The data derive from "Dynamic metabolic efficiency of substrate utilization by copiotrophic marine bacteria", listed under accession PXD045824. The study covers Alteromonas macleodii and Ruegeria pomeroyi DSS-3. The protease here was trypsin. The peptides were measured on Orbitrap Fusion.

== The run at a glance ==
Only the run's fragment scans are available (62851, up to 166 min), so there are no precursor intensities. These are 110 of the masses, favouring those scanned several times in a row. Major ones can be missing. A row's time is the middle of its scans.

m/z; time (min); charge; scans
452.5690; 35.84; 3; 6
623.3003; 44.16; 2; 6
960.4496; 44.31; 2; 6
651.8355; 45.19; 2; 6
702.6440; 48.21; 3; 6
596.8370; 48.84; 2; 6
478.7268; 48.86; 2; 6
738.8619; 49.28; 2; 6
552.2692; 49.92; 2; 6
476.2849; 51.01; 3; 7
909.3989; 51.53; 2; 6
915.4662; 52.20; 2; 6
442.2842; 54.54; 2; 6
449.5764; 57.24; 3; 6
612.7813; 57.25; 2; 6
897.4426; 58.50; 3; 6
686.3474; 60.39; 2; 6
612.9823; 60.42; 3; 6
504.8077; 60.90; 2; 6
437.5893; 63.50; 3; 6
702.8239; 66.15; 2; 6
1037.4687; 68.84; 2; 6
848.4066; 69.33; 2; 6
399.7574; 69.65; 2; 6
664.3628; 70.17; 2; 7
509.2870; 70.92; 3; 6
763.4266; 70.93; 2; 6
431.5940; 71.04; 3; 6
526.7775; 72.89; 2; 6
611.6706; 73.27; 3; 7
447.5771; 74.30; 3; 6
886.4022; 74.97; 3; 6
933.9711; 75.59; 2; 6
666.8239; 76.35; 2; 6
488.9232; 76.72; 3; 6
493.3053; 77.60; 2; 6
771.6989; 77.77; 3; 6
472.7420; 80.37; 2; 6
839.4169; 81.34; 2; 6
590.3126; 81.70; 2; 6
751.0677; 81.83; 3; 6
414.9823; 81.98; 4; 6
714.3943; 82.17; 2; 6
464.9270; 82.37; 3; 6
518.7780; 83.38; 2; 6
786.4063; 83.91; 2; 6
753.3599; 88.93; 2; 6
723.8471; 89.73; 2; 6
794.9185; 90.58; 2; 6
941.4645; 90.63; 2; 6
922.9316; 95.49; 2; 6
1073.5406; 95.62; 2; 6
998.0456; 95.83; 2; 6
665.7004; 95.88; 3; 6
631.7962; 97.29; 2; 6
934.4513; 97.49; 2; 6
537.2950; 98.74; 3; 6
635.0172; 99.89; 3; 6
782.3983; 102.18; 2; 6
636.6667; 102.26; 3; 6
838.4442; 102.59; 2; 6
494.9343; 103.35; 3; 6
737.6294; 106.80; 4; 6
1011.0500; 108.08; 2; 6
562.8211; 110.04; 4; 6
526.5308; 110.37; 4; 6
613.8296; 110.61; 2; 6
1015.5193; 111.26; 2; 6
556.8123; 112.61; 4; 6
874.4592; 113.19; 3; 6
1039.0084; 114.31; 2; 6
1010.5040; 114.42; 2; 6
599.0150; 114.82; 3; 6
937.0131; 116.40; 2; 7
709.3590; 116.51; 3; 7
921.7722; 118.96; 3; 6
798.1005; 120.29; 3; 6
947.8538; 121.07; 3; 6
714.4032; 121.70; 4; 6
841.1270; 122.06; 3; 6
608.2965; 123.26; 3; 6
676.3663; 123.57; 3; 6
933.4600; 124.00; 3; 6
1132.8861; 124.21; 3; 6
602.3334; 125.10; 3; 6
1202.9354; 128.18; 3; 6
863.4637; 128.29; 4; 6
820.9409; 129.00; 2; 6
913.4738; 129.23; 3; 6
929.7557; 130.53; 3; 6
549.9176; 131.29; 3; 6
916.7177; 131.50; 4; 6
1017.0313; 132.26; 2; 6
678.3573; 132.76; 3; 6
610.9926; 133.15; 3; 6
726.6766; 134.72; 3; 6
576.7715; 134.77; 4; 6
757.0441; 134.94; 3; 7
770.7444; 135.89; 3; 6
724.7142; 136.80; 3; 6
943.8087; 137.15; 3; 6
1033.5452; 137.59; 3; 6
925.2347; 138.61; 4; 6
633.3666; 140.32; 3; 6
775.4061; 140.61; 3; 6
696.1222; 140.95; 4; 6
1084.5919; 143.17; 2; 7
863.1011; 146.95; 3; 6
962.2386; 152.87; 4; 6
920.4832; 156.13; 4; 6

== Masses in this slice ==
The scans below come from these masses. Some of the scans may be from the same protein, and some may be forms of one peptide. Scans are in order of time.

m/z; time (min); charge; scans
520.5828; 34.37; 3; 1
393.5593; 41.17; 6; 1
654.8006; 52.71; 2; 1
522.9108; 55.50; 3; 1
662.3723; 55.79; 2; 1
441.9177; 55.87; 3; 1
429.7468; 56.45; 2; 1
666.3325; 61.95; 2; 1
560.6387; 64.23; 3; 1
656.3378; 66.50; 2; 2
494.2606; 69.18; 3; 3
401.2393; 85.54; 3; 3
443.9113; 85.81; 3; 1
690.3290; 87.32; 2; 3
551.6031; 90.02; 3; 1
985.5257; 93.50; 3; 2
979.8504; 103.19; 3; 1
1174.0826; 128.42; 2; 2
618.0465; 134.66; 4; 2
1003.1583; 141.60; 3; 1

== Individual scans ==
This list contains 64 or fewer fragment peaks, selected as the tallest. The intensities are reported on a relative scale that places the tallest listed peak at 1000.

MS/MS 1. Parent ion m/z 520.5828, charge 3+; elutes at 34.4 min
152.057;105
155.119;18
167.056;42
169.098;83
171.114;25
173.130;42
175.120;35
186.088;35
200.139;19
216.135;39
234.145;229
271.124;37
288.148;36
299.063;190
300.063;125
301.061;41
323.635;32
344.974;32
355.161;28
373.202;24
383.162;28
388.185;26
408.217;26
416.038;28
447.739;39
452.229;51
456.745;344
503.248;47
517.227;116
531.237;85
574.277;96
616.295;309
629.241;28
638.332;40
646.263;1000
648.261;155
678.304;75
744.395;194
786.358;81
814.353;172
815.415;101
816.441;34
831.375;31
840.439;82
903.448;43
Assignment: not identified

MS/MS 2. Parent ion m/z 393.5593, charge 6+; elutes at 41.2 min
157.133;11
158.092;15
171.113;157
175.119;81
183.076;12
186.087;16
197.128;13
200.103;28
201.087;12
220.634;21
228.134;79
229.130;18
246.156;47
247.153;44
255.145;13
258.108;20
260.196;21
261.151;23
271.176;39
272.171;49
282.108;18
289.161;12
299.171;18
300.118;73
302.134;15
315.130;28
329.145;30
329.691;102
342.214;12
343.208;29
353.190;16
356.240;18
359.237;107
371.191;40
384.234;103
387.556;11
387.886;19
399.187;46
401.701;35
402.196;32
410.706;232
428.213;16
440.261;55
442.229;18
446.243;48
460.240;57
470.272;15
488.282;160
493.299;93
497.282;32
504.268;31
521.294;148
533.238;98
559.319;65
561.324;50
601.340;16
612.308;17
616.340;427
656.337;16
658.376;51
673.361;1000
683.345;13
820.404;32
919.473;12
Assignment: unidentified
Several fragments fit a peptide of similar m/z: LGGAEIAR (2+), giving b2 171.11, y1 175.12, b3 228.13, y2 246.16, b4 299.17, y3 359.24, b5 428.21, y4 488.28, y5 559.32, y6 616.34, y7 673.36

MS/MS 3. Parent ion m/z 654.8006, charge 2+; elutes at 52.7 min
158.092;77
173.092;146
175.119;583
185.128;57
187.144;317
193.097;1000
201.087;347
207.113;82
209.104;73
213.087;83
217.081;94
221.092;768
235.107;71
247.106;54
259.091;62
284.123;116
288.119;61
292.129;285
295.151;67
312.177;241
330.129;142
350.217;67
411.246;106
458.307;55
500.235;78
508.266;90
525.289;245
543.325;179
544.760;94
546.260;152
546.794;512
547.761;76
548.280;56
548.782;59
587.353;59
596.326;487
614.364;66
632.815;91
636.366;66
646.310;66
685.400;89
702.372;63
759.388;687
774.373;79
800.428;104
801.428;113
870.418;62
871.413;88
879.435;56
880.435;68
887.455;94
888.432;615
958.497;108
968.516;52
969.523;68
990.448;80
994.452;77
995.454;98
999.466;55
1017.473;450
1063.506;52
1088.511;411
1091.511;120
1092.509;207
Assignment: GYAEEYANVHR
Confidence in the match: 0.99
Protein: Cysteine desulfurase (sufS, Q5LRV9)
Explained peaks:
158.092;77 [y1-NH3]
173.092;146 [internal-AE-CO]
175.119;583 [y1]
185.128;57 [unassigned]
187.144;317 [unassigned]
193.097;1000 [a2]
201.087;347 [internal-AE]
207.113;82 [internal-YA-CO]
209.104;73 [unassigned]
213.087;83 [unassigned]
217.081;94 [unassigned]
221.092;768 [b2]
235.107;71 [internal-YA]
247.106;54 [unassigned]
259.091;62 [internal-EE]
284.123;116 [unassigned]
288.119;61 [unassigned]
292.129;285 [b3]
295.151;67 [y2-NH3]
312.177;241 [y2]
330.129;142 [internal-AEE]
350.217;67 [unassigned]
411.246;106 [y3]
458.307;55 [unassigned]
500.235;78 [y8-H2O++]
508.266;90 [y4-NH3]
525.289;245 [y4]
543.325;179 [unassigned]
544.760;94 [y9++]
546.260;152 [unassigned]
546.794;512 [unassigned]
547.761;76 [unassigned]
548.280;56 [unassigned]
548.782;59 [unassigned]
587.353;59 [unassigned]
596.326;487 [y5]
614.364;66 [unassigned]
632.815;91 [unassigned]
636.366;66 [unassigned]
646.310;66 [unassigned]
685.400;89 [unassigned]
702.372;63 [unassigned]
759.388;687 [y6]
774.373;79 [unassigned]
800.428;104 [unassigned]
801.428;113 [unassigned]
870.418;62 [y7-H2O]
871.413;88 [unassigned]
879.435;56 [unassigned]
880.435;68 [unassigned]
887.455;94 [unassigned]
888.432;615 [y7]
958.497;108 [unassigned]
968.516;52 [unassigned]
969.523;68 [unassigned]
990.448;80 [unassigned]
994.452;77 [unassigned]
995.454;98 [unassigned]
999.466;55 [y8-H2O]
1017.473;450 [y8]
1063.506;52 [unassigned]
1088.511;411 [y9]
1091.511;120 [unassigned]
1092.509;207 [unassigned]
Further peaks fit a co-eluting peptide: TDAYRDEVLAR (2+), giving b2 217.08, b3 288.12, y4 458.31, y5 587.35, y6 702.37, b9 1063.51

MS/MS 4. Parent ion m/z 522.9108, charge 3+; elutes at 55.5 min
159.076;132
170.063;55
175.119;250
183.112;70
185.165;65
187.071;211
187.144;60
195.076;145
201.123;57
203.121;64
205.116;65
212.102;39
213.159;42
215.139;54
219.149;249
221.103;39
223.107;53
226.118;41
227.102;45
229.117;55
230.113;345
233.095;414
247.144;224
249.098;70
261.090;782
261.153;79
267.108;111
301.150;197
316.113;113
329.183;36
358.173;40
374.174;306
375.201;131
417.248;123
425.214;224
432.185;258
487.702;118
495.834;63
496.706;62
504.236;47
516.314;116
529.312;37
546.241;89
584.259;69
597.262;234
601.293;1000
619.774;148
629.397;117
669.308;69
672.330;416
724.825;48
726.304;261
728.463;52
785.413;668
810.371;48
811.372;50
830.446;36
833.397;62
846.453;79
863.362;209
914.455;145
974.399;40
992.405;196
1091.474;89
Assignment: TQVFVEHEGDSYR
Confidence in the match: 0.99
Protein: Deoxyguanosinetriphosphate triphosphohydrolase-like protein (SPO2505, Q5LQI5)
Explained peaks:
159.076;132 [unassigned]
170.063;55 [unassigned]
175.119;250 [y1]
183.112;70 [unassigned]
185.165;65 [unassigned]
187.071;211 [unassigned]
187.144;60 [unassigned]
195.076;145 [unassigned]
201.123;57 [unassigned]
203.121;64 [unassigned]
205.116;65 [unassigned]
212.102;39 [b2-H2O]
213.159;42 [unassigned]
215.139;54 [unassigned]
219.149;249 [unassigned]
221.103;39 [unassigned]
223.107;53 [unassigned]
226.118;41 [unassigned]
227.102;45 [unassigned]
229.117;55 [unassigned]
230.113;345 [b2]
233.095;414 [unassigned]
247.144;224 [unassigned]
249.098;70 [unassigned]
261.090;782 [unassigned]
261.153;79 [unassigned]
267.108;111 [unassigned]
301.150;197 [unassigned]
316.113;113 [unassigned]
329.183;36 [b3]
358.173;40 [unassigned]
374.174;306 [unassigned]
375.201;131 [unassigned]
417.248;123 [unassigned]
425.214;224 [y3]
432.185;258 [y7++]
487.702;118 [y8-H2O++]
495.834;63 [unassigned]
496.706;62 [y8++]
504.236;47 [unassigned]
516.314;116 [unassigned]
529.312;37 [unassigned]
546.241;89 [y9++]
584.259;69 [unassigned]
597.262;234 [y5]
601.293;1000 [unassigned]
619.774;148 [y10++]
629.397;117 [unassigned]
669.308;69 [y11++]
672.330;416 [unassigned]
724.825;48 [y12-NH3++]
726.304;261 [y6]
728.463;52 [unassigned]
785.413;668 [unassigned]
810.371;48 [unassigned]
811.372;50 [unassigned]
830.446;36 [unassigned]
833.397;62 [unassigned]
846.453;79 [unassigned]
863.362;209 [y7]
914.455;145 [unassigned]
974.399;40 [y8-H2O]
992.405;196 [y8]
1091.474;89 [y9]
Further peaks fit a co-eluting peptide: MELAPEAER (2+), giving b2 261.09, b3 374.17, y3 375.20, y5 601.29, y6 672.33, y7 785.41, y8 914.46

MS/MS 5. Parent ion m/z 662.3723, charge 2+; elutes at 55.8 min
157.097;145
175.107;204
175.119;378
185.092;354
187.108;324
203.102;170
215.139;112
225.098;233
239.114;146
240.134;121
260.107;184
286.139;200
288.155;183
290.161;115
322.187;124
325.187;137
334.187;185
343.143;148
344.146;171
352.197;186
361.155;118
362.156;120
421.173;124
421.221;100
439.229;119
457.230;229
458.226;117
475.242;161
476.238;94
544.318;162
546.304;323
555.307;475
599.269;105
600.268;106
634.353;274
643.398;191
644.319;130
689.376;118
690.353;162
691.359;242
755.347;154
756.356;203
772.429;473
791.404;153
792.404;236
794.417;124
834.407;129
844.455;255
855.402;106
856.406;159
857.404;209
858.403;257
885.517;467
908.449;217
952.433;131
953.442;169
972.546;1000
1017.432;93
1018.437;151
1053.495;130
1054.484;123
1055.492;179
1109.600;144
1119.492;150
Assignment: LTHSIEVAQVAR
Confidence in the match: 0.99
Protein: Deoxyguanosinetriphosphate triphosphohydrolase-like protein (SPO2505, Q5LQI5)
Explained peaks:
157.097;145 [unassigned]
175.107;204 [unassigned]
175.119;378 [y1]
185.092;354 [unassigned]
187.108;324 [unassigned]
203.102;170 [unassigned]
215.139;112 [b2]
225.098;233 [unassigned]
239.114;146 [unassigned]
240.134;121 [unassigned]
260.107;184 [unassigned]
286.139;200 [unassigned]
288.155;183 [unassigned]
290.161;115 [unassigned]
322.187;124 [unassigned]
325.187;137 [unassigned]
334.187;185 [b3-H2O]
343.143;148 [unassigned]
344.146;171 [unassigned]
352.197;186 [b3]
361.155;118 [unassigned]
362.156;120 [unassigned]
421.173;124 [unassigned]
421.221;100 [b4-H2O]
439.229;119 [b4]
457.230;229 [unassigned]
458.226;117 [unassigned]
475.242;161 [unassigned]
476.238;94 [unassigned]
544.318;162 [y5]
546.304;323 [y10-H2O++]
555.307;475 [y10++]
599.269;105 [unassigned]
600.268;106 [unassigned]
634.353;274 [unassigned]
643.398;191 [unassigned]
644.319;130 [unassigned]
689.376;118 [unassigned]
690.353;162 [unassigned]
691.359;242 [unassigned]
755.347;154 [unassigned]
756.356;203 [unassigned]
772.429;473 [y7]
791.404;153 [unassigned]
792.404;236 [unassigned]
794.417;124 [unassigned]
834.407;129 [unassigned]
844.455;255 [unassigned]
855.402;106 [unassigned]
856.406;159 [unassigned]
857.404;209 [unassigned]
858.403;257 [unassigned]
885.517;467 [y8]
908.449;217 [unassigned]
952.433;131 [unassigned]
953.442;169 [unassigned]
972.546;1000 [y9]
1017.432;93 [unassigned]
1018.437;151 [unassigned]
1053.495;130 [unassigned]
1054.484;123 [unassigned]
1055.492;179 [unassigned]
1109.600;144 [y10]
1119.492;150 [unassigned]

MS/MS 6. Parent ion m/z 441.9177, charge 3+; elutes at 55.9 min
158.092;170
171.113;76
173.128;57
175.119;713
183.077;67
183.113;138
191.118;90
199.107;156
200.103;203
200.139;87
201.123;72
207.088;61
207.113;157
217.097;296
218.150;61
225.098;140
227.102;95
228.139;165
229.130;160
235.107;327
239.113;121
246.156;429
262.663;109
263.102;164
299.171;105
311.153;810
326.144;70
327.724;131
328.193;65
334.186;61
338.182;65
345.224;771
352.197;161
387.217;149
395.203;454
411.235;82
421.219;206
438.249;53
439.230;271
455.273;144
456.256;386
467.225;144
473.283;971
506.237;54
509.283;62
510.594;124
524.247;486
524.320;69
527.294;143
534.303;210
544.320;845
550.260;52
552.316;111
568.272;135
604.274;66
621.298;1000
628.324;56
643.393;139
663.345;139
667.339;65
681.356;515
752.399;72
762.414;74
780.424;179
The same neutral mass as scan 5, in a different charge state and at about the same time. Shared peaks include scan 5's b3, b4, y1 and y5.
Assignment: LTHSIEVAQVAR
Confidence in the match: 0.99
Protein: Deoxyguanosinetriphosphate triphosphohydrolase-like protein (SPO2505, Q5LQI5)
Explained peaks:
158.092;170 [y1-NH3]
171.113;76 [internal-VA]
173.128;57 [internal-SI-CO]
175.119;713 [y1]
183.077;67 [unassigned]
183.113;138 [internal-SI-H2O]
191.118;90 [unassigned]
199.107;156 [unassigned]
200.103;203 [internal-AQ]
200.139;87 [unassigned]
201.123;72 [internal-SI]
207.088;61 [internal-HS-H2O]
207.113;157 [unassigned]
217.097;296 [unassigned]
218.150;61 [unassigned]
225.098;140 [internal-HS]
227.102;95 [unassigned]
228.139;165 [unassigned]
229.130;160 [y2-NH3]
235.107;327 [unassigned]
239.113;121 [internal-TH]
246.156;429 [y2]
262.663;109 [unassigned]
263.102;164 [unassigned]
299.171;105 [internal-VAQ]
311.153;810 [unassigned]
326.144;70 [internal-THS]
327.724;131 [unassigned]
328.193;65 [unassigned]
334.186;61 [b3-H2O]
338.182;65 [internal-HSI]
345.224;771 [y3]
352.197;161 [b3]
387.217;149 [unassigned]
395.203;454 [unassigned]
411.235;82 [a4]
421.219;206 [b4-H2O]
438.249;53 [unassigned]
439.230;271 [b4]
455.273;144 [y4-H2O]
456.256;386 [y4-NH3]
467.225;144 [internal-HSIE]
473.283;971 [y4]
506.237;54 [unassigned]
509.283;62 [unassigned]
510.594;124 [unassigned]
524.247;486 [unassigned]
524.320;69 [a5]
527.294;143 [y5-NH3]
534.303;210 [b5-H2O]
544.320;845 [y5]
550.260;52 [unassigned]
552.316;111 [b5]
568.272;135 [unassigned]
604.274;66 [unassigned]
621.298;1000 [unassigned]
628.324;56 [unassigned]
643.393;139 [y6]
663.345;139 [b6-H2O]
667.339;65 [unassigned]
681.356;515 [b6]
752.399;72 [unassigned]
762.414;74 [b7-H2O]
780.424;179 [b7]

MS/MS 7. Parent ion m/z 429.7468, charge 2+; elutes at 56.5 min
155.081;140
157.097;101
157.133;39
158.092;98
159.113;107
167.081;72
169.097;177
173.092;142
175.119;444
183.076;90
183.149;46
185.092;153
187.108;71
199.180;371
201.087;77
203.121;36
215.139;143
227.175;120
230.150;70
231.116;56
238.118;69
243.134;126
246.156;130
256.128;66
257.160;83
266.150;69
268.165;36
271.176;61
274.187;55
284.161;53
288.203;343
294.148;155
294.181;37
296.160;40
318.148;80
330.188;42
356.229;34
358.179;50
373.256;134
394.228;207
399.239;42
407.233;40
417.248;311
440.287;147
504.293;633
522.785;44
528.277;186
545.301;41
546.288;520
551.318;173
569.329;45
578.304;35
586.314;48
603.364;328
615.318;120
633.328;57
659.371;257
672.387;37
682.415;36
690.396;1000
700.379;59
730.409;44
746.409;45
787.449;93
Assignment: APSVMVVR
Confidence in the match: 0.99
Protein: Deoxyguanosinetriphosphate triphosphohydrolase-like protein (SPO2505, Q5LQI5)
Explained peaks:
155.081;140 [unassigned]
157.097;101 [unassigned]
157.133;39 [unassigned]
158.092;98 [y1-NH3]
159.113;107 [unassigned]
167.081;72 [unassigned]
169.097;177 [b2]
173.092;142 [unassigned]
175.119;444 [y1]
183.076;90 [unassigned]
183.149;46 [unassigned]
185.092;153 [unassigned]
187.108;71 [unassigned]
199.180;371 [unassigned]
201.087;77 [unassigned]
203.121;36 [unassigned]
215.139;143 [unassigned]
227.175;120 [unassigned]
230.150;70 [unassigned]
231.116;56 [unassigned]
238.118;69 [b3-H2O]
243.134;126 [unassigned]
246.156;130 [unassigned]
256.128;66 [b3]
257.160;83 [y2-NH3]
266.150;69 [internal-PSV-H2O]
268.165;36 [unassigned]
271.176;61 [unassigned]
274.187;55 [y2]
284.161;53 [internal-PSV]
288.203;343 [unassigned]
294.148;155 [unassigned]
294.181;37 [unassigned]
296.160;40 [unassigned]
318.148;80 [internal-SVM]
330.188;42 [unassigned]
356.229;34 [y3-NH3]
358.179;50 [unassigned]
373.256;134 [y3]
394.228;207 [y7++]
399.239;42 [unassigned]
407.233;40 [unassigned]
417.248;311 [unassigned]
440.287;147 [unassigned]
504.293;633 [y4]
522.785;44 [unassigned]
528.277;186 [unassigned]
545.301;41 [unassigned]
546.288;520 [unassigned]
551.318;173 [unassigned]
569.329;45 [unassigned]
578.304;35 [unassigned]
586.314;48 [unassigned]
603.364;328 [y5]
615.318;120 [unassigned]
633.328;57 [unassigned]
659.371;257 [unassigned]
672.387;37 [y6-H2O]
682.415;36 [unassigned]
690.396;1000 [y6]
700.379;59 [unassigned]
730.409;44 [unassigned]
746.409;45 [unassigned]
787.449;93 [y7]
Further peaks fit a co-eluting peptide: EALEELR (2+), giving b2 201.09, y2 288.20, y3 417.25, y4 546.29, y5 659.37, y6 730.41

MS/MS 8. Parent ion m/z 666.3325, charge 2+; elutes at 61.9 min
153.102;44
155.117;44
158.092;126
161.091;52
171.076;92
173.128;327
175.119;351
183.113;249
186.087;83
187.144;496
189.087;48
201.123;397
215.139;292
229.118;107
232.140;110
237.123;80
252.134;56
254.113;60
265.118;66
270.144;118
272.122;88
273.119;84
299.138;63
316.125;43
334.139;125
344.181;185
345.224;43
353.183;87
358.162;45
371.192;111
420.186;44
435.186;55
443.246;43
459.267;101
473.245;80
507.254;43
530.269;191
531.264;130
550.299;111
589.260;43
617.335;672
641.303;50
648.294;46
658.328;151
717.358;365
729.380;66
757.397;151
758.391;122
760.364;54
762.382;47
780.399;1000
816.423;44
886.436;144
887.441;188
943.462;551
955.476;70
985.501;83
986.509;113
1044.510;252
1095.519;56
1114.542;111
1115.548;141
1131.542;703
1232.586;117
Assignment: VTSTYYSANLGR
Confidence in the match: 0.99
Protein: Sarcosine oxidase, alpha subunit family (SPO2345, Q5LQY7)
Explained peaks:
153.102;44 [unassigned]
155.117;44 [unassigned]
158.092;126 [y1-NH3]
161.091;52 [internal-TS-CO]
171.076;92 [internal-TS-H2O]
173.128;327 [a2]
175.119;351 [y1]
183.113;249 [b2-H2O]
186.087;83 [internal-AN]
187.144;496 [unassigned]
189.087;48 [internal-TS]
201.123;397 [b2]
215.139;292 [unassigned]
229.118;107 [unassigned]
232.140;110 [y2]
237.123;80 [internal-TY-CO]
252.134;56 [unassigned]
254.113;60 [unassigned]
265.118;66 [internal-TY]
270.144;118 [b3-H2O]
272.122;88 [unassigned]
273.119;84 [internal-SAN]
299.138;63 [unassigned]
316.125;43 [unassigned]
334.139;125 [unassigned]
344.181;185 [unassigned]
345.224;43 [y3]
353.183;87 [unassigned]
358.162;45 [unassigned]
371.192;111 [b4-H2O]
420.186;44 [unassigned]
435.186;55 [unassigned]
443.246;43 [unassigned]
459.267;101 [y4]
473.245;80 [unassigned]
507.254;43 [unassigned]
530.269;191 [unassigned]
531.264;130 [unassigned]
550.299;111 [unassigned]
589.260;43 [unassigned]
617.335;672 [y6]
641.303;50 [unassigned]
648.294;46 [unassigned]
658.328;151 [unassigned]
717.358;365 [unassigned]
729.380;66 [unassigned]
757.397;151 [unassigned]
758.391;122 [unassigned]
760.364;54 [unassigned]
762.382;47 [y7-H2O]
780.399;1000 [y7]
816.423;44 [unassigned]
886.436;144 [unassigned]
887.441;188 [unassigned]
943.462;551 [y8]
955.476;70 [unassigned]
985.501;83 [unassigned]
986.509;113 [unassigned]
1044.510;252 [y9]
1095.519;56 [unassigned]
1114.542;111 [unassigned]
1115.548;141 [unassigned]
1131.542;703 [y10]
1232.586;117 [y11]
Further peaks fit a co-eluting peptide: TLEVEVQGPGSGR (2+), giving b2 215.14, b3 344.18, y5 473.25, y6 530.27, y7 658.33, y8 757.40, y9 886.44, y10 985.50, y11 1114.54

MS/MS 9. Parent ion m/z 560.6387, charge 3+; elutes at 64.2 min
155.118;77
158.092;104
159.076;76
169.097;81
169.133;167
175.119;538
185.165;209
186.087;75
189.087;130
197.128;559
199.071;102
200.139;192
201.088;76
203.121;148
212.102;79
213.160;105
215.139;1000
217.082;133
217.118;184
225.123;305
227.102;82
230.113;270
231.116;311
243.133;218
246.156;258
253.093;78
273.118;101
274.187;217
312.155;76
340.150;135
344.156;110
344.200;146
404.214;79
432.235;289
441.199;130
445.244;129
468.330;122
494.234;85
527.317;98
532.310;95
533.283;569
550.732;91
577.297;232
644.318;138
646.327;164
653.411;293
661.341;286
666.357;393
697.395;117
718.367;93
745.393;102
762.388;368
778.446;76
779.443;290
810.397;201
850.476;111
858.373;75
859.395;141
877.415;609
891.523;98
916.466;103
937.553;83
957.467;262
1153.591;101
Assignment: AKIVDPVFYDKEGAK
Confidence in the match: 0.90
Protein: Sarcosine oxidase, alpha subunit family (SPO2345, Q5LQY7)
Explained peaks:
155.118;77 [unassigned]
158.092;104 [unassigned]
159.076;76 [unassigned]
169.097;81 [unassigned]
169.133;167 [unassigned]
175.119;538 [unassigned]
185.165;209 [unassigned]
186.087;75 [unassigned]
189.087;130 [unassigned]
197.128;559 [unassigned]
199.071;102 [unassigned]
200.139;192 [b2]
201.088;76 [unassigned]
203.121;148 [unassigned]
212.102;79 [unassigned]
213.160;105 [unassigned]
215.139;1000 [unassigned]
217.082;133 [unassigned]
217.118;184 [unassigned]
225.123;305 [unassigned]
227.102;82 [unassigned]
230.113;270 [unassigned]
231.116;311 [unassigned]
243.133;218 [unassigned]
246.156;258 [unassigned]
253.093;78 [unassigned]
273.118;101 [unassigned]
274.187;217 [unassigned]
312.155;76 [unassigned]
340.150;135 [unassigned]
344.156;110 [unassigned]
344.200;146 [unassigned]
404.214;79 [y4]
432.235;289 [unassigned]
441.199;130 [unassigned]
445.244;129 [unassigned]
468.330;122 [unassigned]
494.234;85 [unassigned]
527.317;98 [b5]
532.310;95 [y5]
533.283;569 [unassigned]
550.732;91 [unassigned]
577.297;232 [y10++]
644.318;138 [unassigned]
646.327;164 [unassigned]
653.411;293 [unassigned]
661.341;286 [unassigned]
666.357;393 [unassigned]
697.395;117 [unassigned]
718.367;93 [unassigned]
745.393;102 [unassigned]
762.388;368 [unassigned]
778.446;76 [unassigned]
779.443;290 [unassigned]
810.397;201 [y7]
850.476;111 [unassigned]
858.373;75 [unassigned]
859.395;141 [unassigned]
877.415;609 [unassigned]
891.523;98 [unassigned]
916.466;103 [unassigned]
937.553;83 [unassigned]
957.467;262 [y8]
1153.591;101 [y10]

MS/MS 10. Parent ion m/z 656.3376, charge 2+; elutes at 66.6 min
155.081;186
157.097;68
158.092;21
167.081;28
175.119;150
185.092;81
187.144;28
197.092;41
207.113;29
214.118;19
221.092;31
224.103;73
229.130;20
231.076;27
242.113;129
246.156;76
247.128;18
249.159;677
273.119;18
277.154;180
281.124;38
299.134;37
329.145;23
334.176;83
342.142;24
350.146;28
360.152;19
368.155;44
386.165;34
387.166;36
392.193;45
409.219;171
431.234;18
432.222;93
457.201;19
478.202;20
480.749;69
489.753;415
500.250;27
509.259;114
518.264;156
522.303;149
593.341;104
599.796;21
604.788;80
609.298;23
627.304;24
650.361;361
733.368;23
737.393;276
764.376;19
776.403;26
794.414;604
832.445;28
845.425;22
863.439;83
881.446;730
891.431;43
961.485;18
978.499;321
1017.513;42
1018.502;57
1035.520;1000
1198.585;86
Assignment: LYGPSGSGAIYAR
Confidence in the match: 0.99
Protein: Cysteine desulfurase (sufS, Q5LRV9)
Explained peaks:
155.081;186 [internal-GP]
157.097;68 [internal-PS-CO]
158.092;21 [y1-NH3]
167.081;28 [internal-PS-H2O]
175.119;150 [y1]
185.092;81 [internal-PS]
187.144;28 [unassigned]
197.092;41 [unassigned]
207.113;29 [unassigned]
214.118;19 [unassigned]
221.092;31 [internal-YG]
224.103;73 [internal-GPS-H2O]
229.130;20 [y2-NH3]
231.076;27 [unassigned]
242.113;129 [internal-GPS]
246.156;76 [y2]
247.128;18 [unassigned]
249.159;677 [a2]
273.119;18 [internal-GSGA]
277.154;180 [b2]
281.124;38 [unassigned]
299.134;37 [internal-GPSG]
329.145;23 [internal-PSGS]
334.176;83 [b3]
342.142;24 [unassigned]
350.146;28 [unassigned]
360.152;19 [unassigned]
368.155;44 [unassigned]
386.165;34 [internal-PSGSG]
387.166;36 [unassigned]
392.193;45 [y3-NH3]
409.219;171 [y3]
431.234;18 [unassigned]
432.222;93 [y9-H2O++]
457.201;19 [internal-PSGSGA]
478.202;20 [unassigned]
480.749;69 [y10-H2O++]
489.753;415 [y10++]
500.250;27 [b5-H2O]
509.259;114 [y11-H2O++]
518.264;156 [b5]
522.303;149 [y4]
593.341;104 [y5]
599.796;21 [y12++]
604.788;80 [unassigned]
609.298;23 [unassigned]
627.304;24 [unassigned]
650.361;361 [y6]
733.368;23 [unassigned]
737.393;276 [y7]
764.376;19 [unassigned]
776.403;26 [y8-H2O]
794.414;604 [y8]
832.445;28 [unassigned]
845.425;22 [unassigned]
863.439;83 [y9-H2O]
881.446;730 [y9]
891.431;43 [unassigned]
961.485;18 [unassigned]
978.499;321 [y10]
1017.513;42 [y11-H2O]
1018.502;57 [y11-NH3]
1035.520;1000 [y11]
1198.585;86 [y12]

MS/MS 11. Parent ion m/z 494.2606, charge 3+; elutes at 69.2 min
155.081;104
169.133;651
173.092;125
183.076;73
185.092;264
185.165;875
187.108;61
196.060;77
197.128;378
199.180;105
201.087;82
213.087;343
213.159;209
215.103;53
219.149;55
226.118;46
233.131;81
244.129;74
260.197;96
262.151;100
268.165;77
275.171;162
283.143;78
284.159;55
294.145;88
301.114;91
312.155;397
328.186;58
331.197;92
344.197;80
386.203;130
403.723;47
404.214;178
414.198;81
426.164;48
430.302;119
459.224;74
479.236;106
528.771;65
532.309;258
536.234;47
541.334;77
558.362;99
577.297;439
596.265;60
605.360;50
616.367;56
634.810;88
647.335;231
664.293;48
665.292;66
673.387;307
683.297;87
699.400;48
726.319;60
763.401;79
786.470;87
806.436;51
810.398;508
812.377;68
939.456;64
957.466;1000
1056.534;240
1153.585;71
Compared with scan 9, this peptide measures about 199.13 Da lighter. Recurring here: that scan's y4, y5, y7, y8, y10 and y10++. Moved by the same mass: that scan's b5 to 328.19 (b3 here).
Assignment: IVDPVFYDKEGAK
Confidence in the match: 0.99
Protein: Sarcosine oxidase, alpha subunit family (SPO2345, Q5LQY7)
Explained peaks:
155.081;104 [unassigned]
169.133;651 [internal-PV-CO]
173.092;125 [unassigned]
183.076;73 [unassigned]
185.092;264 [internal-DP-CO]
185.165;875 [a2]
187.108;61 [internal-VD-CO]
196.060;77 [unassigned]
197.128;378 [internal-PV]
199.180;105 [unassigned]
201.087;82 [unassigned]
213.087;343 [internal-DP]
213.159;209 [b2]
215.103;53 [internal-VD]
219.149;55 [unassigned]
226.118;46 [unassigned]
233.131;81 [unassigned]
244.129;74 [internal-DK]
260.197;96 [unassigned]
262.151;100 [unassigned]
268.165;77 [unassigned]
275.171;162 [y3]
283.143;78 [unassigned]
284.159;55 [unassigned]
294.145;88 [unassigned]
301.114;91 [unassigned]
312.155;397 [internal-VDP]
328.186;58 [b3]
331.197;92 [unassigned]
344.197;80 [internal-PVF]
386.203;130 [y4-H2O]
403.723;47 [unassigned]
404.214;178 [y4]
414.198;81 [unassigned]
426.164;48 [internal-FYD]
430.302;119 [unassigned]
459.224;74 [internal-DPVF]
479.236;106 [y8++]
528.771;65 [y9++]
532.309;258 [y5]
536.234;47 [internal-YDKE]
541.334;77 [unassigned]
558.362;99 [unassigned]
577.297;439 [y10++]
596.265;60 [unassigned]
605.360;50 [unassigned]
616.367;56 [unassigned]
634.810;88 [y11++]
647.335;231 [y6]
664.293;48 [unassigned]
665.292;66 [unassigned]
673.387;307 [unassigned]
683.297;87 [unassigned]
699.400;48 [unassigned]
726.319;60 [unassigned]
763.401;79 [unassigned]
786.470;87 [unassigned]
806.436;51 [unassigned]
810.398;508 [y7]
812.377;68 [unassigned]
939.456;64 [y8-H2O]
957.466;1000 [y8]
1056.534;240 [y9]
1153.585;71 [y10]

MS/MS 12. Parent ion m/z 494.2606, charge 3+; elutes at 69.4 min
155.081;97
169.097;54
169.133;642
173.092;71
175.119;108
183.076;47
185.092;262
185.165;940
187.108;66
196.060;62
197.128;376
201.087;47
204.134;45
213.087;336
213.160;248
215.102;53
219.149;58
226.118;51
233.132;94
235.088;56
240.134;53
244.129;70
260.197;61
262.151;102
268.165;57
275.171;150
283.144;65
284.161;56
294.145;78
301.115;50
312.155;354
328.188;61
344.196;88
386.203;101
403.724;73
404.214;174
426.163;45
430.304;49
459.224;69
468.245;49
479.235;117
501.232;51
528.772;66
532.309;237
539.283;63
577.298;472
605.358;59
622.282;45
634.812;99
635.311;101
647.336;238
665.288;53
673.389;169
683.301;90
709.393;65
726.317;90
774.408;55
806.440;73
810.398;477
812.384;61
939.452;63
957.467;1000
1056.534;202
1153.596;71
Same precursor as scan 11 and at about the same time. Shared peaks include that scan's y7, y8, y8++, y9, y9++, y10, y10++ and y11++.
Assignment: IVDPVFYDKEGAK
Confidence in the match: 0.99
Protein: Sarcosine oxidase, alpha subunit family (SPO2345, Q5LQY7)
Explained peaks:
155.081;97 [unassigned]
169.097;54 [unassigned]
169.133;642 [internal-PV-CO]
173.092;71 [unassigned]
175.119;108 [unassigned]
183.076;47 [unassigned]
185.092;262 [internal-DP-CO]
185.165;940 [a2]
187.108;66 [internal-VD-CO]
196.060;62 [unassigned]
197.128;376 [internal-PV]
201.087;47 [unassigned]
204.134;45 [unassigned]
213.087;336 [internal-DP]
213.160;248 [b2]
215.102;53 [internal-VD]
219.149;58 [unassigned]
226.118;51 [unassigned]
233.132;94 [unassigned]
235.088;56 [unassigned]
240.134;53 [unassigned]
244.129;70 [internal-DK]
260.197;61 [unassigned]
262.151;102 [unassigned]
268.165;57 [unassigned]
275.171;150 [y3]
283.144;65 [unassigned]
284.161;56 [unassigned]
294.145;78 [unassigned]
301.115;50 [unassigned]
312.155;354 [internal-VDP]
328.188;61 [b3]
344.196;88 [internal-PVF]
386.203;101 [y4-H2O]
403.724;73 [unassigned]
404.214;174 [y4]
426.163;45 [internal-FYD]
430.304;49 [unassigned]
459.224;69 [internal-DPVF]
468.245;49 [unassigned]
479.235;117 [y8++]
501.232;51 [unassigned]
528.772;66 [y9++]
532.309;237 [y5]
539.283;63 [b9++]
577.298;472 [y10++]
605.358;59 [unassigned]
622.282;45 [unassigned]
634.812;99 [y11++]
635.311;101 [y11++ iso1]
647.336;238 [y6]
665.288;53 [unassigned]
673.389;169 [unassigned]
683.301;90 [unassigned]
709.393;65 [unassigned]
726.317;90 [unassigned]
774.408;55 [unassigned]
806.440;73 [unassigned]
810.398;477 [y7]
812.384;61 [unassigned]
939.452;63 [y8-H2O]
957.467;1000 [y8]
1056.534;202 [y9]
1153.596;71 [y10]

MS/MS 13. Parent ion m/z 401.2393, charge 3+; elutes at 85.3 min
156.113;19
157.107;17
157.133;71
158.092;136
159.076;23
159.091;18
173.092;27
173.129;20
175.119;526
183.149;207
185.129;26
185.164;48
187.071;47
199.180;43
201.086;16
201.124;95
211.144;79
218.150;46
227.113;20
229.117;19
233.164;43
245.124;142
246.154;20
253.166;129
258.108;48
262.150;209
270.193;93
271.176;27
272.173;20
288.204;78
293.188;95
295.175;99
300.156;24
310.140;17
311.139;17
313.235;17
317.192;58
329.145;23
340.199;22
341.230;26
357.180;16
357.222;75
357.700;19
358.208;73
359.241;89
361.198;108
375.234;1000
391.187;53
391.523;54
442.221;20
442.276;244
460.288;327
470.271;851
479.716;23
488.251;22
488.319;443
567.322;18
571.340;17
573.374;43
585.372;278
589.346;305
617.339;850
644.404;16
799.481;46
Assignment: IRAEFPILSR
Confidence in the match: 0.99
Protein: Cysteine desulfurase (sufS, Q5LRV9)
Explained peaks:
156.113;19 [unassigned]
157.107;17 [y1-H2O]
157.133;71 [unassigned]
158.092;136 [y1-NH3]
159.076;23 [unassigned]
159.091;18 [unassigned]
173.092;27 [internal-AE-CO]
173.129;20 [internal-LS-CO]
175.119;526 [y1]
183.149;207 [internal-PI-CO]
185.129;26 [unassigned]
185.164;48 [unassigned]
187.071;47 [unassigned]
199.180;43 [unassigned]
201.086;16 [internal-AE]
201.124;95 [internal-LS]
211.144;79 [internal-PI]
218.150;46 [unassigned]
227.113;20 [unassigned]
229.117;19 [unassigned]
233.164;43 [unassigned]
245.124;142 [y2-NH3]
246.154;20 [unassigned]
253.166;129 [b2-NH3]
258.108;48 [unassigned]
262.150;209 [y2]
270.193;93 [b2]
271.176;27 [unassigned]
272.173;20 [unassigned]
288.204;78 [unassigned]
293.188;95 [y5++]
295.175;99 [unassigned]
300.156;24 [unassigned]
310.140;17 [unassigned]
311.139;17 [unassigned]
313.235;17 [a3]
317.192;58 [unassigned]
329.145;23 [unassigned]
340.199;22 [unassigned]
341.230;26 [b3]
357.180;16 [unassigned]
357.222;75 [y3-H2O]
357.700;19 [b6++]
358.208;73 [y3-NH3]
359.241;89 [unassigned]
361.198;108 [unassigned]
375.234;1000 [y3]
391.187;53 [unassigned]
391.523;54 [unassigned]
442.221;20 [unassigned]
442.276;244 [a4]
460.288;327 [unassigned]
470.271;851 [b4]
479.716;23 [unassigned]
488.251;22 [unassigned]
488.319;443 [y4]
567.322;18 [unassigned]
571.340;17 [unassigned]
573.374;43 [unassigned]
585.372;278 [y5]
589.346;305 [a5]
617.339;850 [b5]
644.404;16 [unassigned]
799.481;46 [unassigned]

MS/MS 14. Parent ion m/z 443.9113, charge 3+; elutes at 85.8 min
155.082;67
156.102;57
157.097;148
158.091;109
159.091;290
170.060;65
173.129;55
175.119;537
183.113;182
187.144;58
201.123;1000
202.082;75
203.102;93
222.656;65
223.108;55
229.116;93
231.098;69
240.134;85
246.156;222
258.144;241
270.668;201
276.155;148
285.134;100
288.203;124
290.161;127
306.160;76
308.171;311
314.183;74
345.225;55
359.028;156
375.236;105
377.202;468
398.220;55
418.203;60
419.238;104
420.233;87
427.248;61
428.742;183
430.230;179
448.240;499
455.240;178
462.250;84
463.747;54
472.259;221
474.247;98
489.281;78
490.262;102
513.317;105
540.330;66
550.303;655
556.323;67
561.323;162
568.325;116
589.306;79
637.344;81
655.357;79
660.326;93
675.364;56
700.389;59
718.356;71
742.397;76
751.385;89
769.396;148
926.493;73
Assignment: GLHFLSNLATEK
Confidence in the match: 0.99
Protein: Cysteine desulfurase (sufS, Q5LRV9)
Explained peaks:
155.082;67 [unassigned]
156.102;57 [unassigned]
157.097;148 [unassigned]
158.091;109 [unassigned]
159.091;290 [unassigned]
170.060;65 [unassigned]
173.129;55 [unassigned]
175.119;537 [unassigned]
183.113;182 [unassigned]
187.144;58 [unassigned]
201.123;1000 [unassigned]
202.082;75 [unassigned]
203.102;93 [unassigned]
222.656;65 [unassigned]
223.108;55 [unassigned]
229.116;93 [unassigned]
231.098;69 [unassigned]
240.134;85 [unassigned]
246.156;222 [unassigned]
258.144;241 [y2-H2O]
270.668;201 [unassigned]
276.155;148 [y2]
285.134;100 [unassigned]
288.203;124 [unassigned]
290.161;127 [b3-H2O]
306.160;76 [unassigned]
308.171;311 [b3]
314.183;74 [unassigned]
345.225;55 [unassigned]
359.028;156 [unassigned]
375.236;105 [unassigned]
377.202;468 [y3]
398.220;55 [internal-LHF]
418.203;60 [unassigned]
419.238;104 [unassigned]
420.233;87 [unassigned]
427.248;61 [unassigned]
428.742;183 [unassigned]
430.230;179 [y4-H2O]
448.240;499 [y4]
455.240;178 [b4]
462.250;84 [unassigned]
463.747;54 [unassigned]
472.259;221 [unassigned]
474.247;98 [unassigned]
489.281;78 [unassigned]
490.262;102 [unassigned]
513.317;105 [unassigned]
540.330;66 [a5]
550.303;655 [unassigned]
556.323;67 [unassigned]
561.323;162 [y5]
568.325;116 [b5]
589.306;79 [unassigned]
637.344;81 [b6-H2O]
655.357;79 [b6]
660.326;93 [unassigned]
675.364;56 [y6]
700.389;59 [unassigned]
718.356;71 [unassigned]
742.397;76 [unassigned]
751.385;89 [b7-H2O]
769.396;148 [b7]
926.493;73 [unassigned]

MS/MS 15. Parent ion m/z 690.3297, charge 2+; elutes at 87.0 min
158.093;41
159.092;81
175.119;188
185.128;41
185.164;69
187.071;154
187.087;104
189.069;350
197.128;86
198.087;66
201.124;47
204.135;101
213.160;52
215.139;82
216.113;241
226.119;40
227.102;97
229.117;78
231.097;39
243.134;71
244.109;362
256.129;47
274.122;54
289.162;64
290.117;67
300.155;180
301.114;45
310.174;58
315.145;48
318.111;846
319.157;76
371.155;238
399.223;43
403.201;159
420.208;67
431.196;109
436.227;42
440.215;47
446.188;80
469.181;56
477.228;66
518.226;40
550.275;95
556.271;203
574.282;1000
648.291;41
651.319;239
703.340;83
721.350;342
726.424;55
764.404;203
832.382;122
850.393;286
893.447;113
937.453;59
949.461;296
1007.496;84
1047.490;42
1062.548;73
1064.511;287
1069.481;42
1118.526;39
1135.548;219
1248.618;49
Assignment: MGEIVEFPGTDGK
Confidence in the match: 0.99
Protein: Sarcosine oxidase, alpha subunit family (SPO2345, Q5LQY7)
Explained peaks:
158.093;41 [unassigned]
159.092;81 [unassigned]
175.119;188 [unassigned]
185.128;41 [unassigned]
185.164;69 [internal-IV-CO]
187.071;154 [internal-GE]
187.087;104 [unassigned]
189.069;350 [b2]
197.128;86 [unassigned]
198.087;66 [unassigned]
201.124;47 [internal-VE-CO]
204.135;101 [y2]
213.160;52 [internal-IV]
215.139;82 [internal-EI-CO]
216.113;241 [unassigned]
226.119;40 [unassigned]
227.102;97 [unassigned]
229.117;78 [internal-VE]
231.097;39 [unassigned]
243.134;71 [internal-EI]
244.109;362 [unassigned]
256.129;47 [internal-PGT]
274.122;54 [unassigned]
289.162;64 [unassigned]
290.117;67 [a3]
300.155;180 [internal-GEI]
301.114;45 [unassigned]
310.174;58 [unassigned]
315.145;48 [unassigned]
318.111;846 [b3]
319.157;76 [y3]
371.155;238 [internal-PGTD]
399.223;43 [internal-GEIV]
403.201;159 [a4]
420.208;67 [y4]
431.196;109 [b4]
436.227;42 [unassigned]
440.215;47 [unassigned]
446.188;80 [unassigned]
469.181;56 [unassigned]
477.228;66 [y5]
518.226;40 [unassigned]
550.275;95 [unassigned]
556.271;203 [y6-H2O]
574.282;1000 [y6]
648.291;41 [unassigned]
651.319;239 [unassigned]
703.340;83 [y7-H2O]
721.350;342 [y7]
726.424;55 [unassigned]
764.404;203 [unassigned]
832.382;122 [y8-H2O]
850.393;286 [y8]
893.447;113 [unassigned]
937.453;59 [unassigned]
949.461;296 [y9]
1007.496;84 [unassigned]
1047.490;42 [unassigned]
1062.548;73 [y10]
1064.511;287 [unassigned]
1069.481;42 [unassigned]
1118.526;39 [unassigned]
1135.548;219 [unassigned]
1248.618;49 [y12]

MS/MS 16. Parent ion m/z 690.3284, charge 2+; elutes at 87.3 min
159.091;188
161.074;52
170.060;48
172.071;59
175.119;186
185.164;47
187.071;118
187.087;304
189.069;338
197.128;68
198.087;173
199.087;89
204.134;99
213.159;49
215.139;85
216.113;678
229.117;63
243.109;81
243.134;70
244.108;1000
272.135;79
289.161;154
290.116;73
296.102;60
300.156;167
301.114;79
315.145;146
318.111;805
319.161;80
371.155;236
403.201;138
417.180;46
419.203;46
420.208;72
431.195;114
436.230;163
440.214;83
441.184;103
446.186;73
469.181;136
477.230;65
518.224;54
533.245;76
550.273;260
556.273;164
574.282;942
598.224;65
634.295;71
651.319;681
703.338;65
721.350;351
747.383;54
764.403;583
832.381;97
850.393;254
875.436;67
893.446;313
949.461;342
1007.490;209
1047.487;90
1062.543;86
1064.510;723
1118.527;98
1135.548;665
The same precursor as scan 15 and at about the same time. The peaks in common include scan 15's y3, y4, y5, y6, y7, y8, y9 and y10.
Assignment: MGEIVEFPGTDGK
Confidence in the match: 0.99
Protein: Sarcosine oxidase, alpha subunit family (SPO2345, Q5LQY7)
Explained peaks:
159.091;188 [unassigned]
161.074;52 [a2]
170.060;48 [unassigned]
172.071;59 [unassigned]
175.119;186 [unassigned]
185.164;47 [unassigned]
187.071;118 [unassigned]
187.087;304 [unassigned]
189.069;338 [b2]
197.128;68 [unassigned]
198.087;173 [unassigned]
199.087;89 [unassigned]
204.134;99 [y2]
213.159;49 [unassigned]
215.139;85 [unassigned]
216.113;678 [unassigned]
229.117;63 [unassigned]
243.109;81 [unassigned]
243.134;70 [unassigned]
244.108;1000 [unassigned]
272.135;79 [unassigned]
289.161;154 [unassigned]
290.116;73 [a3]
296.102;60 [unassigned]
300.156;167 [internal-GEI]
301.114;79 [unassigned]
315.145;146 [unassigned]
318.111;805 [b3]
319.161;80 [y3]
371.155;236 [internal-PGTD]
403.201;138 [a4]
417.180;46 [unassigned]
419.203;46 [unassigned]
420.208;72 [y4]
431.195;114 [b4]
436.230;163 [unassigned]
440.214;83 [unassigned]
441.184;103 [unassigned]
446.186;73 [unassigned]
469.181;136 [unassigned]
477.230;65 [y5]
518.224;54 [unassigned]
533.245;76 [unassigned]
550.273;260 [unassigned]
556.273;164 [y6-H2O]
574.282;942 [y6]
598.224;65 [unassigned]
634.295;71 [unassigned]
651.319;681 [unassigned]
703.338;65 [y7-H2O]
721.350;351 [y7]
747.383;54 [unassigned]
764.403;583 [unassigned]
832.381;97 [y8-H2O]
850.393;254 [y8]
875.436;67 [unassigned]
893.446;313 [unassigned]
949.461;342 [y9]
1007.490;209 [unassigned]
1047.487;90 [unassigned]
1062.543;86 [y10]
1064.510;723 [unassigned]
1118.527;98 [unassigned]
1135.548;665 [unassigned]
Further peaks fit a co-eluting peptide: GWAGNELTNFNR (2+), giving y1 175.12, b2 244.11, y2 289.16, b3 315.15, y3 436.23, y4 550.27, y5 651.32, y6 764.40, y7 893.45, y8 1007.49, y9 1064.51, y10 1135.55

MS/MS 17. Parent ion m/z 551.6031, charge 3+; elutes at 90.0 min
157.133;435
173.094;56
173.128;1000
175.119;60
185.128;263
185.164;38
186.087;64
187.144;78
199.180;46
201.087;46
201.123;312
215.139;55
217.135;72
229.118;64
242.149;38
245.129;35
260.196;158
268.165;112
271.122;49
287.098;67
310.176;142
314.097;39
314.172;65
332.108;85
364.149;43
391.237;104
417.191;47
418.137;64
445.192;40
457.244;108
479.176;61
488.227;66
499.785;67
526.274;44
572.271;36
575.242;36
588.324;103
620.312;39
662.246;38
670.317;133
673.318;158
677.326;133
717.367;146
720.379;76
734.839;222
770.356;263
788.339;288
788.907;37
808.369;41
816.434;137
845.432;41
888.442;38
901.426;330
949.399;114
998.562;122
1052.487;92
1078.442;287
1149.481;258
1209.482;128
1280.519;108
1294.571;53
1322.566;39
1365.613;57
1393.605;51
Assignment: LAEMRPFMGGGDMIK
Confidence in the match: 0.99
Protein: Cysteine desulfurase (sufS, Q5LRV9)
Explained peaks:
157.133;435 [a2]
173.094;56 [unassigned]
173.128;1000 [unassigned]
175.119;60 [unassigned]
185.128;263 [b2]
185.164;38 [unassigned]
186.087;64 [unassigned]
187.144;78 [unassigned]
199.180;46 [unassigned]
201.087;46 [unassigned]
201.123;312 [unassigned]
215.139;55 [unassigned]
217.135;72 [unassigned]
229.118;64 [unassigned]
242.149;38 [unassigned]
245.129;35 [unassigned]
260.196;158 [y2]
268.165;112 [unassigned]
271.122;49 [unassigned]
287.098;67 [internal-GGGD]
310.176;142 [unassigned]
314.097;39 [unassigned]
314.172;65 [b3]
332.108;85 [unassigned]
364.149;43 [unassigned]
391.237;104 [y3]
417.191;47 [internal-EMR]
418.137;64 [unassigned]
445.192;40 [unassigned]
457.244;108 [unassigned]
479.176;61 [unassigned]
488.227;66 [internal-AEMR]
499.785;67 [unassigned]
526.274;44 [unassigned]
572.271;36 [unassigned]
575.242;36 [unassigned]
588.324;103 [unassigned]
620.312;39 [y6]
662.246;38 [unassigned]
670.317;133 [y12++]
673.318;158 [unassigned]
677.326;133 [y7]
717.367;146 [unassigned]
720.379;76 [unassigned]
734.839;222 [y13++]
770.356;263 [y14++]
788.339;288 [unassigned]
788.907;37 [unassigned]
808.369;41 [y8]
816.434;137 [unassigned]
845.432;41 [b7]
888.442;38 [unassigned]
901.426;330 [unassigned]
949.399;114 [unassigned]
998.562;122 [unassigned]
1052.487;92 [y10]
1078.442;287 [unassigned]
1149.481;258 [unassigned]
1209.482;128 [unassigned]
1280.519;108 [unassigned]
1294.571;53 [unassigned]
1322.566;39 [unassigned]
1365.613;57 [a13]
1393.605;51 [b13]

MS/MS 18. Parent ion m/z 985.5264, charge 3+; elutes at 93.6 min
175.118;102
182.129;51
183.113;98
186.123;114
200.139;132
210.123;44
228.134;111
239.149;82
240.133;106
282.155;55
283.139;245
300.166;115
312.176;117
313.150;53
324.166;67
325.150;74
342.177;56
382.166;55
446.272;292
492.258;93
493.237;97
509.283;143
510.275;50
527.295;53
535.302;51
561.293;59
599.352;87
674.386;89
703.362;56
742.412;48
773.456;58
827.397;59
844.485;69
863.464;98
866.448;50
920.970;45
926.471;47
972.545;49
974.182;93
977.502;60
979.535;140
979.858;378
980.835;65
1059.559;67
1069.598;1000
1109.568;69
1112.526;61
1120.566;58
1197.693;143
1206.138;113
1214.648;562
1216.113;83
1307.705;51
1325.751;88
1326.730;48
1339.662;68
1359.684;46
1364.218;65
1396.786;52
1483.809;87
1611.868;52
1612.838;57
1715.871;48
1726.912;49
Assignment: QVNGKPLTYLDNGASAQKPQAVIDAVTR
Confidence in the match: 0.99
Protein: Cysteine desulfurase (sufS, Q5LRV9)
Explained peaks:
175.118;102 [y1]
182.129;51 [unassigned]
183.113;98 [unassigned]
186.123;114 [internal-GK]
200.139;132 [a2]
210.123;44 [b2-H2O]
228.134;111 [b2]
239.149;82 [unassigned]
240.133;106 [unassigned]
282.155;55 [unassigned]
283.139;245 [unassigned]
300.166;115 [internal-NGK]
312.176;117 [unassigned]
313.150;53 [unassigned]
324.166;67 [b3-H2O]
325.150;74 [b3-NH3]
342.177;56 [b3]
382.166;55 [b4-NH3]
446.272;292 [y4]
492.258;93 [unassigned]
493.237;97 [unassigned]
509.283;143 [b5-H2O]
510.275;50 [b5-NH3]
527.295;53 [b5]
535.302;51 [y10++]
561.293;59 [y5]
599.352;87 [y11++]
674.386;89 [y6]
703.362;56 [internal-PLTYLD]
742.412;48 [y14++]
773.456;58 [y7]
827.397;59 [unassigned]
844.485;69 [y8]
863.464;98 [y17++]
866.448;50 [unassigned]
920.970;45 [y18++]
926.471;47 [unassigned]
972.545;49 [y9]
974.182;93 [unassigned]
977.502;60 [unassigned]
979.535;140 [precursor-H2O+++]
979.858;378 [precursor-NH3+++]
980.835;65 [unassigned]
1059.559;67 [unassigned]
1069.598;1000 [y10]
1109.568;69 [y21++]
1112.526;61 [unassigned]
1120.566;58 [unassigned]
1197.693;143 [y11]
1206.138;113 [y23-NH3++]
1214.648;562 [y23++]
1216.113;83 [unassigned]
1307.705;51 [unassigned]
1325.751;88 [y12]
1326.730;48 [unassigned]
1339.662;68 [unassigned]
1359.684;46 [unassigned]
1364.218;65 [y26++]
1396.786;52 [y13]
1483.809;87 [y14]
1611.868;52 [y16]
1612.838;57 [unassigned]
1715.871;48 [unassigned]
1726.912;49 [unassigned]

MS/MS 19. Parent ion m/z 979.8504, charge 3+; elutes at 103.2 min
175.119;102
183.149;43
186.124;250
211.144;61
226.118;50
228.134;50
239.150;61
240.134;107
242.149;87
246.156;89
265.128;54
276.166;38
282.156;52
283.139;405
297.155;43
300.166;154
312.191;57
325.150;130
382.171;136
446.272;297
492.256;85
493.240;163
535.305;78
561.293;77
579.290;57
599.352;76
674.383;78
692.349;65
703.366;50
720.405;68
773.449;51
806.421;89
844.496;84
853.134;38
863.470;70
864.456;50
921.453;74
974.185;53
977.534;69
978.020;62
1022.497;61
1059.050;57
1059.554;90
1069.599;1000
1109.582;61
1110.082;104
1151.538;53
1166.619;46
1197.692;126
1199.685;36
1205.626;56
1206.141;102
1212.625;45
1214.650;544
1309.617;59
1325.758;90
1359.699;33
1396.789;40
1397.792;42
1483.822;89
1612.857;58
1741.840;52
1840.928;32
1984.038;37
Relative to scan 18, the neutral mass is about 17.03 Da lighter. The peaks in common include that scan's y11, y11++, y12, y13, y14, y17++, y21++ and y23++. Moved by the same mass: scan 18's b3 to 325.15.
Assignment: (pyro)-QVNGKPLTYLDNGASAQKPQAVIDAVTR
Confidence in the match: 0.99
Protein: Cysteine desulfurase (sufS, Q5LRV9)
Explained peaks:
175.119;102 [y1]
183.149;43 [internal-PL-CO]
186.124;250 [internal-GK]
211.144;61 [internal-PL]
226.118;50 [internal-PQ]
228.134;50 [unassigned]
239.150;61 [unassigned]
240.134;107 [unassigned]
242.149;87 [unassigned]
246.156;89 [unassigned]
265.128;54 [unassigned]
276.166;38 [y2]
282.156;52 [unassigned]
283.139;405 [unassigned]
297.155;43 [a3]
300.166;154 [internal-NGK]
312.191;57 [internal-PLT]
325.150;130 [b3]
382.171;136 [b4]
446.272;297 [y4]
492.256;85 [b5-H2O]
493.240;163 [b5-NH3]
535.305;78 [y10++]
561.293;77 [y5]
579.290;57 [unassigned]
599.352;76 [y11++]
674.383;78 [y6]
692.349;65 [b13++]
703.366;50 [internal-PLTYLD]
720.405;68 [b7]
773.449;51 [y7]
806.421;89 [unassigned]
844.496;84 [y8]
853.134;38 [unassigned]
863.470;70 [y17++]
864.456;50 [unassigned]
921.453;74 [unassigned]
974.185;53 [precursor-NH3+++]
977.534;69 [y19++]
978.020;62 [unassigned]
1022.497;61 [unassigned]
1059.050;57 [y20++]
1059.554;90 [y20++ iso1]
1069.599;1000 [y10]
1109.582;61 [y21++]
1110.082;104 [y21++ iso1]
1151.538;53 [unassigned]
1166.619;46 [unassigned]
1197.692;126 [y11]
1199.685;36 [unassigned]
1205.626;56 [y23-H2O++]
1206.141;102 [y23-NH3++]
1212.625;45 [b11]
1214.650;544 [y23++]
1309.617;59 [unassigned]
1325.758;90 [y12]
1359.699;33 [unassigned]
1396.789;40 [y13]
1397.792;42 [y13 iso1]
1483.822;89 [y14]
1612.857;58 [unassigned]
1741.840;52 [unassigned]
1840.928;32 [y18]
1984.038;37 [unassigned]

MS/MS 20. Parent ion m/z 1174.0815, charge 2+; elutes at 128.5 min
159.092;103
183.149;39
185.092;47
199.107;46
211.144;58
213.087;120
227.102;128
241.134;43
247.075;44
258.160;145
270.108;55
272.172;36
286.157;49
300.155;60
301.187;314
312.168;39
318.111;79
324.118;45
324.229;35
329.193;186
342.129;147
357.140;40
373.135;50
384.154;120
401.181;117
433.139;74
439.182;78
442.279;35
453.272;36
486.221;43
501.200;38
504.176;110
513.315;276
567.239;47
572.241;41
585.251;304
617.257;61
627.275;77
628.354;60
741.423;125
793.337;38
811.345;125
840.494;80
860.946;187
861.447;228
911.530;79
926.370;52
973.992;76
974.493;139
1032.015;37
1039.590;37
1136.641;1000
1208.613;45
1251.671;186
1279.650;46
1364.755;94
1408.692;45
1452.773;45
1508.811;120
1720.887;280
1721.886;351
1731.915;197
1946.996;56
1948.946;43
Assignment: WVDPEPDGSLDPQAVLDAIGPR
Confidence in the match: 0.99
Protein: Cysteine desulfurase (sufS, Q5LRV9)
Explained peaks:
159.092;103 [W immonium]
183.149;39 [unassigned]
185.092;47 [internal-DP-CO]
199.107;46 [internal-PE-CO]
211.144;58 [unassigned]
213.087;120 [internal-DP]
227.102;128 [internal-PE]
241.134;43 [unassigned]
247.075;44 [unassigned]
258.160;145 [a2]
270.108;55 [internal-PDG]
272.172;36 [y2]
286.157;49 [b2]
300.155;60 [internal-LDA]
301.187;314 [unassigned]
312.168;39 [y3-NH3]
318.111;79 [unassigned]
324.118;45 [internal-DPE-H2O]
324.229;35 [unassigned]
329.193;186 [y3]
342.129;147 [internal-DPE]
357.140;40 [internal-PDGS]
373.135;50 [unassigned]
384.154;120 [unassigned]
401.181;117 [b3]
433.139;74 [unassigned]
439.182;78 [internal-DPEP]
442.279;35 [y4]
453.272;36 [unassigned]
486.221;43 [unassigned]
501.200;38 [unassigned]
504.176;110 [unassigned]
513.315;276 [y5]
567.239;47 [unassigned]
572.241;41 [unassigned]
585.251;304 [internal-PDGSLD]
617.257;61 [unassigned]
627.275;77 [b5]
628.354;60 [unassigned]
741.423;125 [y7]
793.337;38 [unassigned]
811.345;125 [unassigned]
840.494;80 [y8]
860.946;187 [y17++]
861.447;228 [y17++ iso1]
911.530;79 [y9]
926.370;52 [unassigned]
973.992;76 [y19++]
974.493;139 [y19++ iso1]
1032.015;37 [unassigned]
1039.590;37 [y10]
1136.641;1000 [y11]
1208.613;45 [unassigned]
1251.671;186 [y12]
1279.650;46 [unassigned]
1364.755;94 [y13]
1408.692;45 [unassigned]
1452.773;45 [unassigned]
1508.811;120 [y15]
1720.887;280 [y17]
1721.886;351 [y17 iso1]
1731.915;197 [unassigned]
1946.996;56 [y19]
1948.946;43 [unassigned]
Further peaks fit a co-eluting peptide: ADMDALPIIEATGLDYASTVPGK (2+), giving y3 301.19, b3 318.11, b4 433.14, b5 504.18, b6 617.26, y12 1208.61, y13 1279.65, y14 1408.69, y17 1731.92

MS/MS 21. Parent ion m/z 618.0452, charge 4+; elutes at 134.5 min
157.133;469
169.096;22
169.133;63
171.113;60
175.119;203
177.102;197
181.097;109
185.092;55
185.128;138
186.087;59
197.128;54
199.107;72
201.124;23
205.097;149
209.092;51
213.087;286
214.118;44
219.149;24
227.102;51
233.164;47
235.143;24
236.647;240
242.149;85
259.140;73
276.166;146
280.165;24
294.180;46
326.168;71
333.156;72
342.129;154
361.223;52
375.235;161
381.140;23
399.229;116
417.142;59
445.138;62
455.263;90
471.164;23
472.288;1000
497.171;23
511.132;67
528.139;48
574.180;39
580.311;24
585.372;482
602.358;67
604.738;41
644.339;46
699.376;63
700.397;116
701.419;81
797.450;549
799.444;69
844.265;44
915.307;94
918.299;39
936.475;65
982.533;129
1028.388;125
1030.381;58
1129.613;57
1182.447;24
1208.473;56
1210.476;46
Assignment: unidentified

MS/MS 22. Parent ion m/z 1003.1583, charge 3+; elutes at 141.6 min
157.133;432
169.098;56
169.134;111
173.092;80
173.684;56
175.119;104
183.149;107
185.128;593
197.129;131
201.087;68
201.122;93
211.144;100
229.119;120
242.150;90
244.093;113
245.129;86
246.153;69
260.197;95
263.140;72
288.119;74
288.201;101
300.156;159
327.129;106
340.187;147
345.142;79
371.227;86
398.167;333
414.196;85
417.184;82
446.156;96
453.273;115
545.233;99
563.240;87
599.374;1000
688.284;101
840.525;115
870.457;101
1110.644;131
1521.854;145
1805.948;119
Assignment: no peptide assigned

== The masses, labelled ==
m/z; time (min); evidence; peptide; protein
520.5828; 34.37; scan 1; unknown; -
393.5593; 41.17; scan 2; unknown; -
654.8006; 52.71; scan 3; GYAEEYANVHR; sufS
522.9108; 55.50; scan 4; TQVFVEHEGDSYR; Deoxyguanosinetriphosphate triphosphohydrolase-like protein (Q5LQI5)
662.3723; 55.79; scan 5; LTHSIEVAQVAR; Deoxyguanosinetriphosphate triphosphohydrolase-like protein (Q5LQI5)
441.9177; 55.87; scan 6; LTHSIEVAQVAR; Deoxyguanosinetriphosphate triphosphohydrolase-like protein (Q5LQI5)
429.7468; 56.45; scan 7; APSVMVVR; Deoxyguanosinetriphosphate triphosphohydrolase-like protein (Q5LQI5)
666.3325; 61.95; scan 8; VTSTYYSANLGR; Sarcosine oxidase, alpha subunit family (Q5LQY7)
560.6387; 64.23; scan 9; AKIVDPVFYDKEGAK; Sarcosine oxidase, alpha subunit family (Q5LQY7)
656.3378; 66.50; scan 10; LYGPSGSGAIYAR; sufS
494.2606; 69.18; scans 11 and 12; IVDPVFYDKEGAK; Sarcosine oxidase, alpha subunit family (Q5LQY7)
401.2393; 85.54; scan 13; IRAEFPILSR; sufS
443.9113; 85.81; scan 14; GLHFLSNLATEK; sufS
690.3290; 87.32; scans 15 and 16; MGEIVEFPGTDGK; Sarcosine oxidase, alpha subunit family (Q5LQY7)
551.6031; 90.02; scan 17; LAEMRPFMGGGDMIK; sufS
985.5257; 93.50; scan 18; QVNGKPLTYLDNGASAQKPQAVIDAVTR; sufS
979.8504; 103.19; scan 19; (pyro)-QVNGKPLTYLDNGASAQKPQAVIDAVTR; sufS
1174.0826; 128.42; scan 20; WVDPEPDGSLDPQAVLDAIGPR; sufS
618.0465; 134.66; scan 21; unknown; -
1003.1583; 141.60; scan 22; unknown; -

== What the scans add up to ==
- Scans 3, 10, 13, 14, 17, 18, 19 and 20: 7 peptides of Cysteine desulfurase (sufS, Q5LRV9). These scans cover residues 7-67, 142-163, 226-238 and 242-256 of its 406 residues.
- Scans 4, 5, 6 and 7: 3 peptides of Deoxyguanosinetriphosphate triphosphohydrolase-like protein (SPO2505, Q5LQI5). These scans cover residues 49-61, 64-75 and 309-316 of its 385 residues.
- Scans 8, 9, 11, 12, 15 and 16: 4 peptides of Sarcosine oxidase, alpha subunit family (SPO2345, Q5LQY7). These scans cover residues 952-963, 977-989 and 993-1007 of its 1010 residues.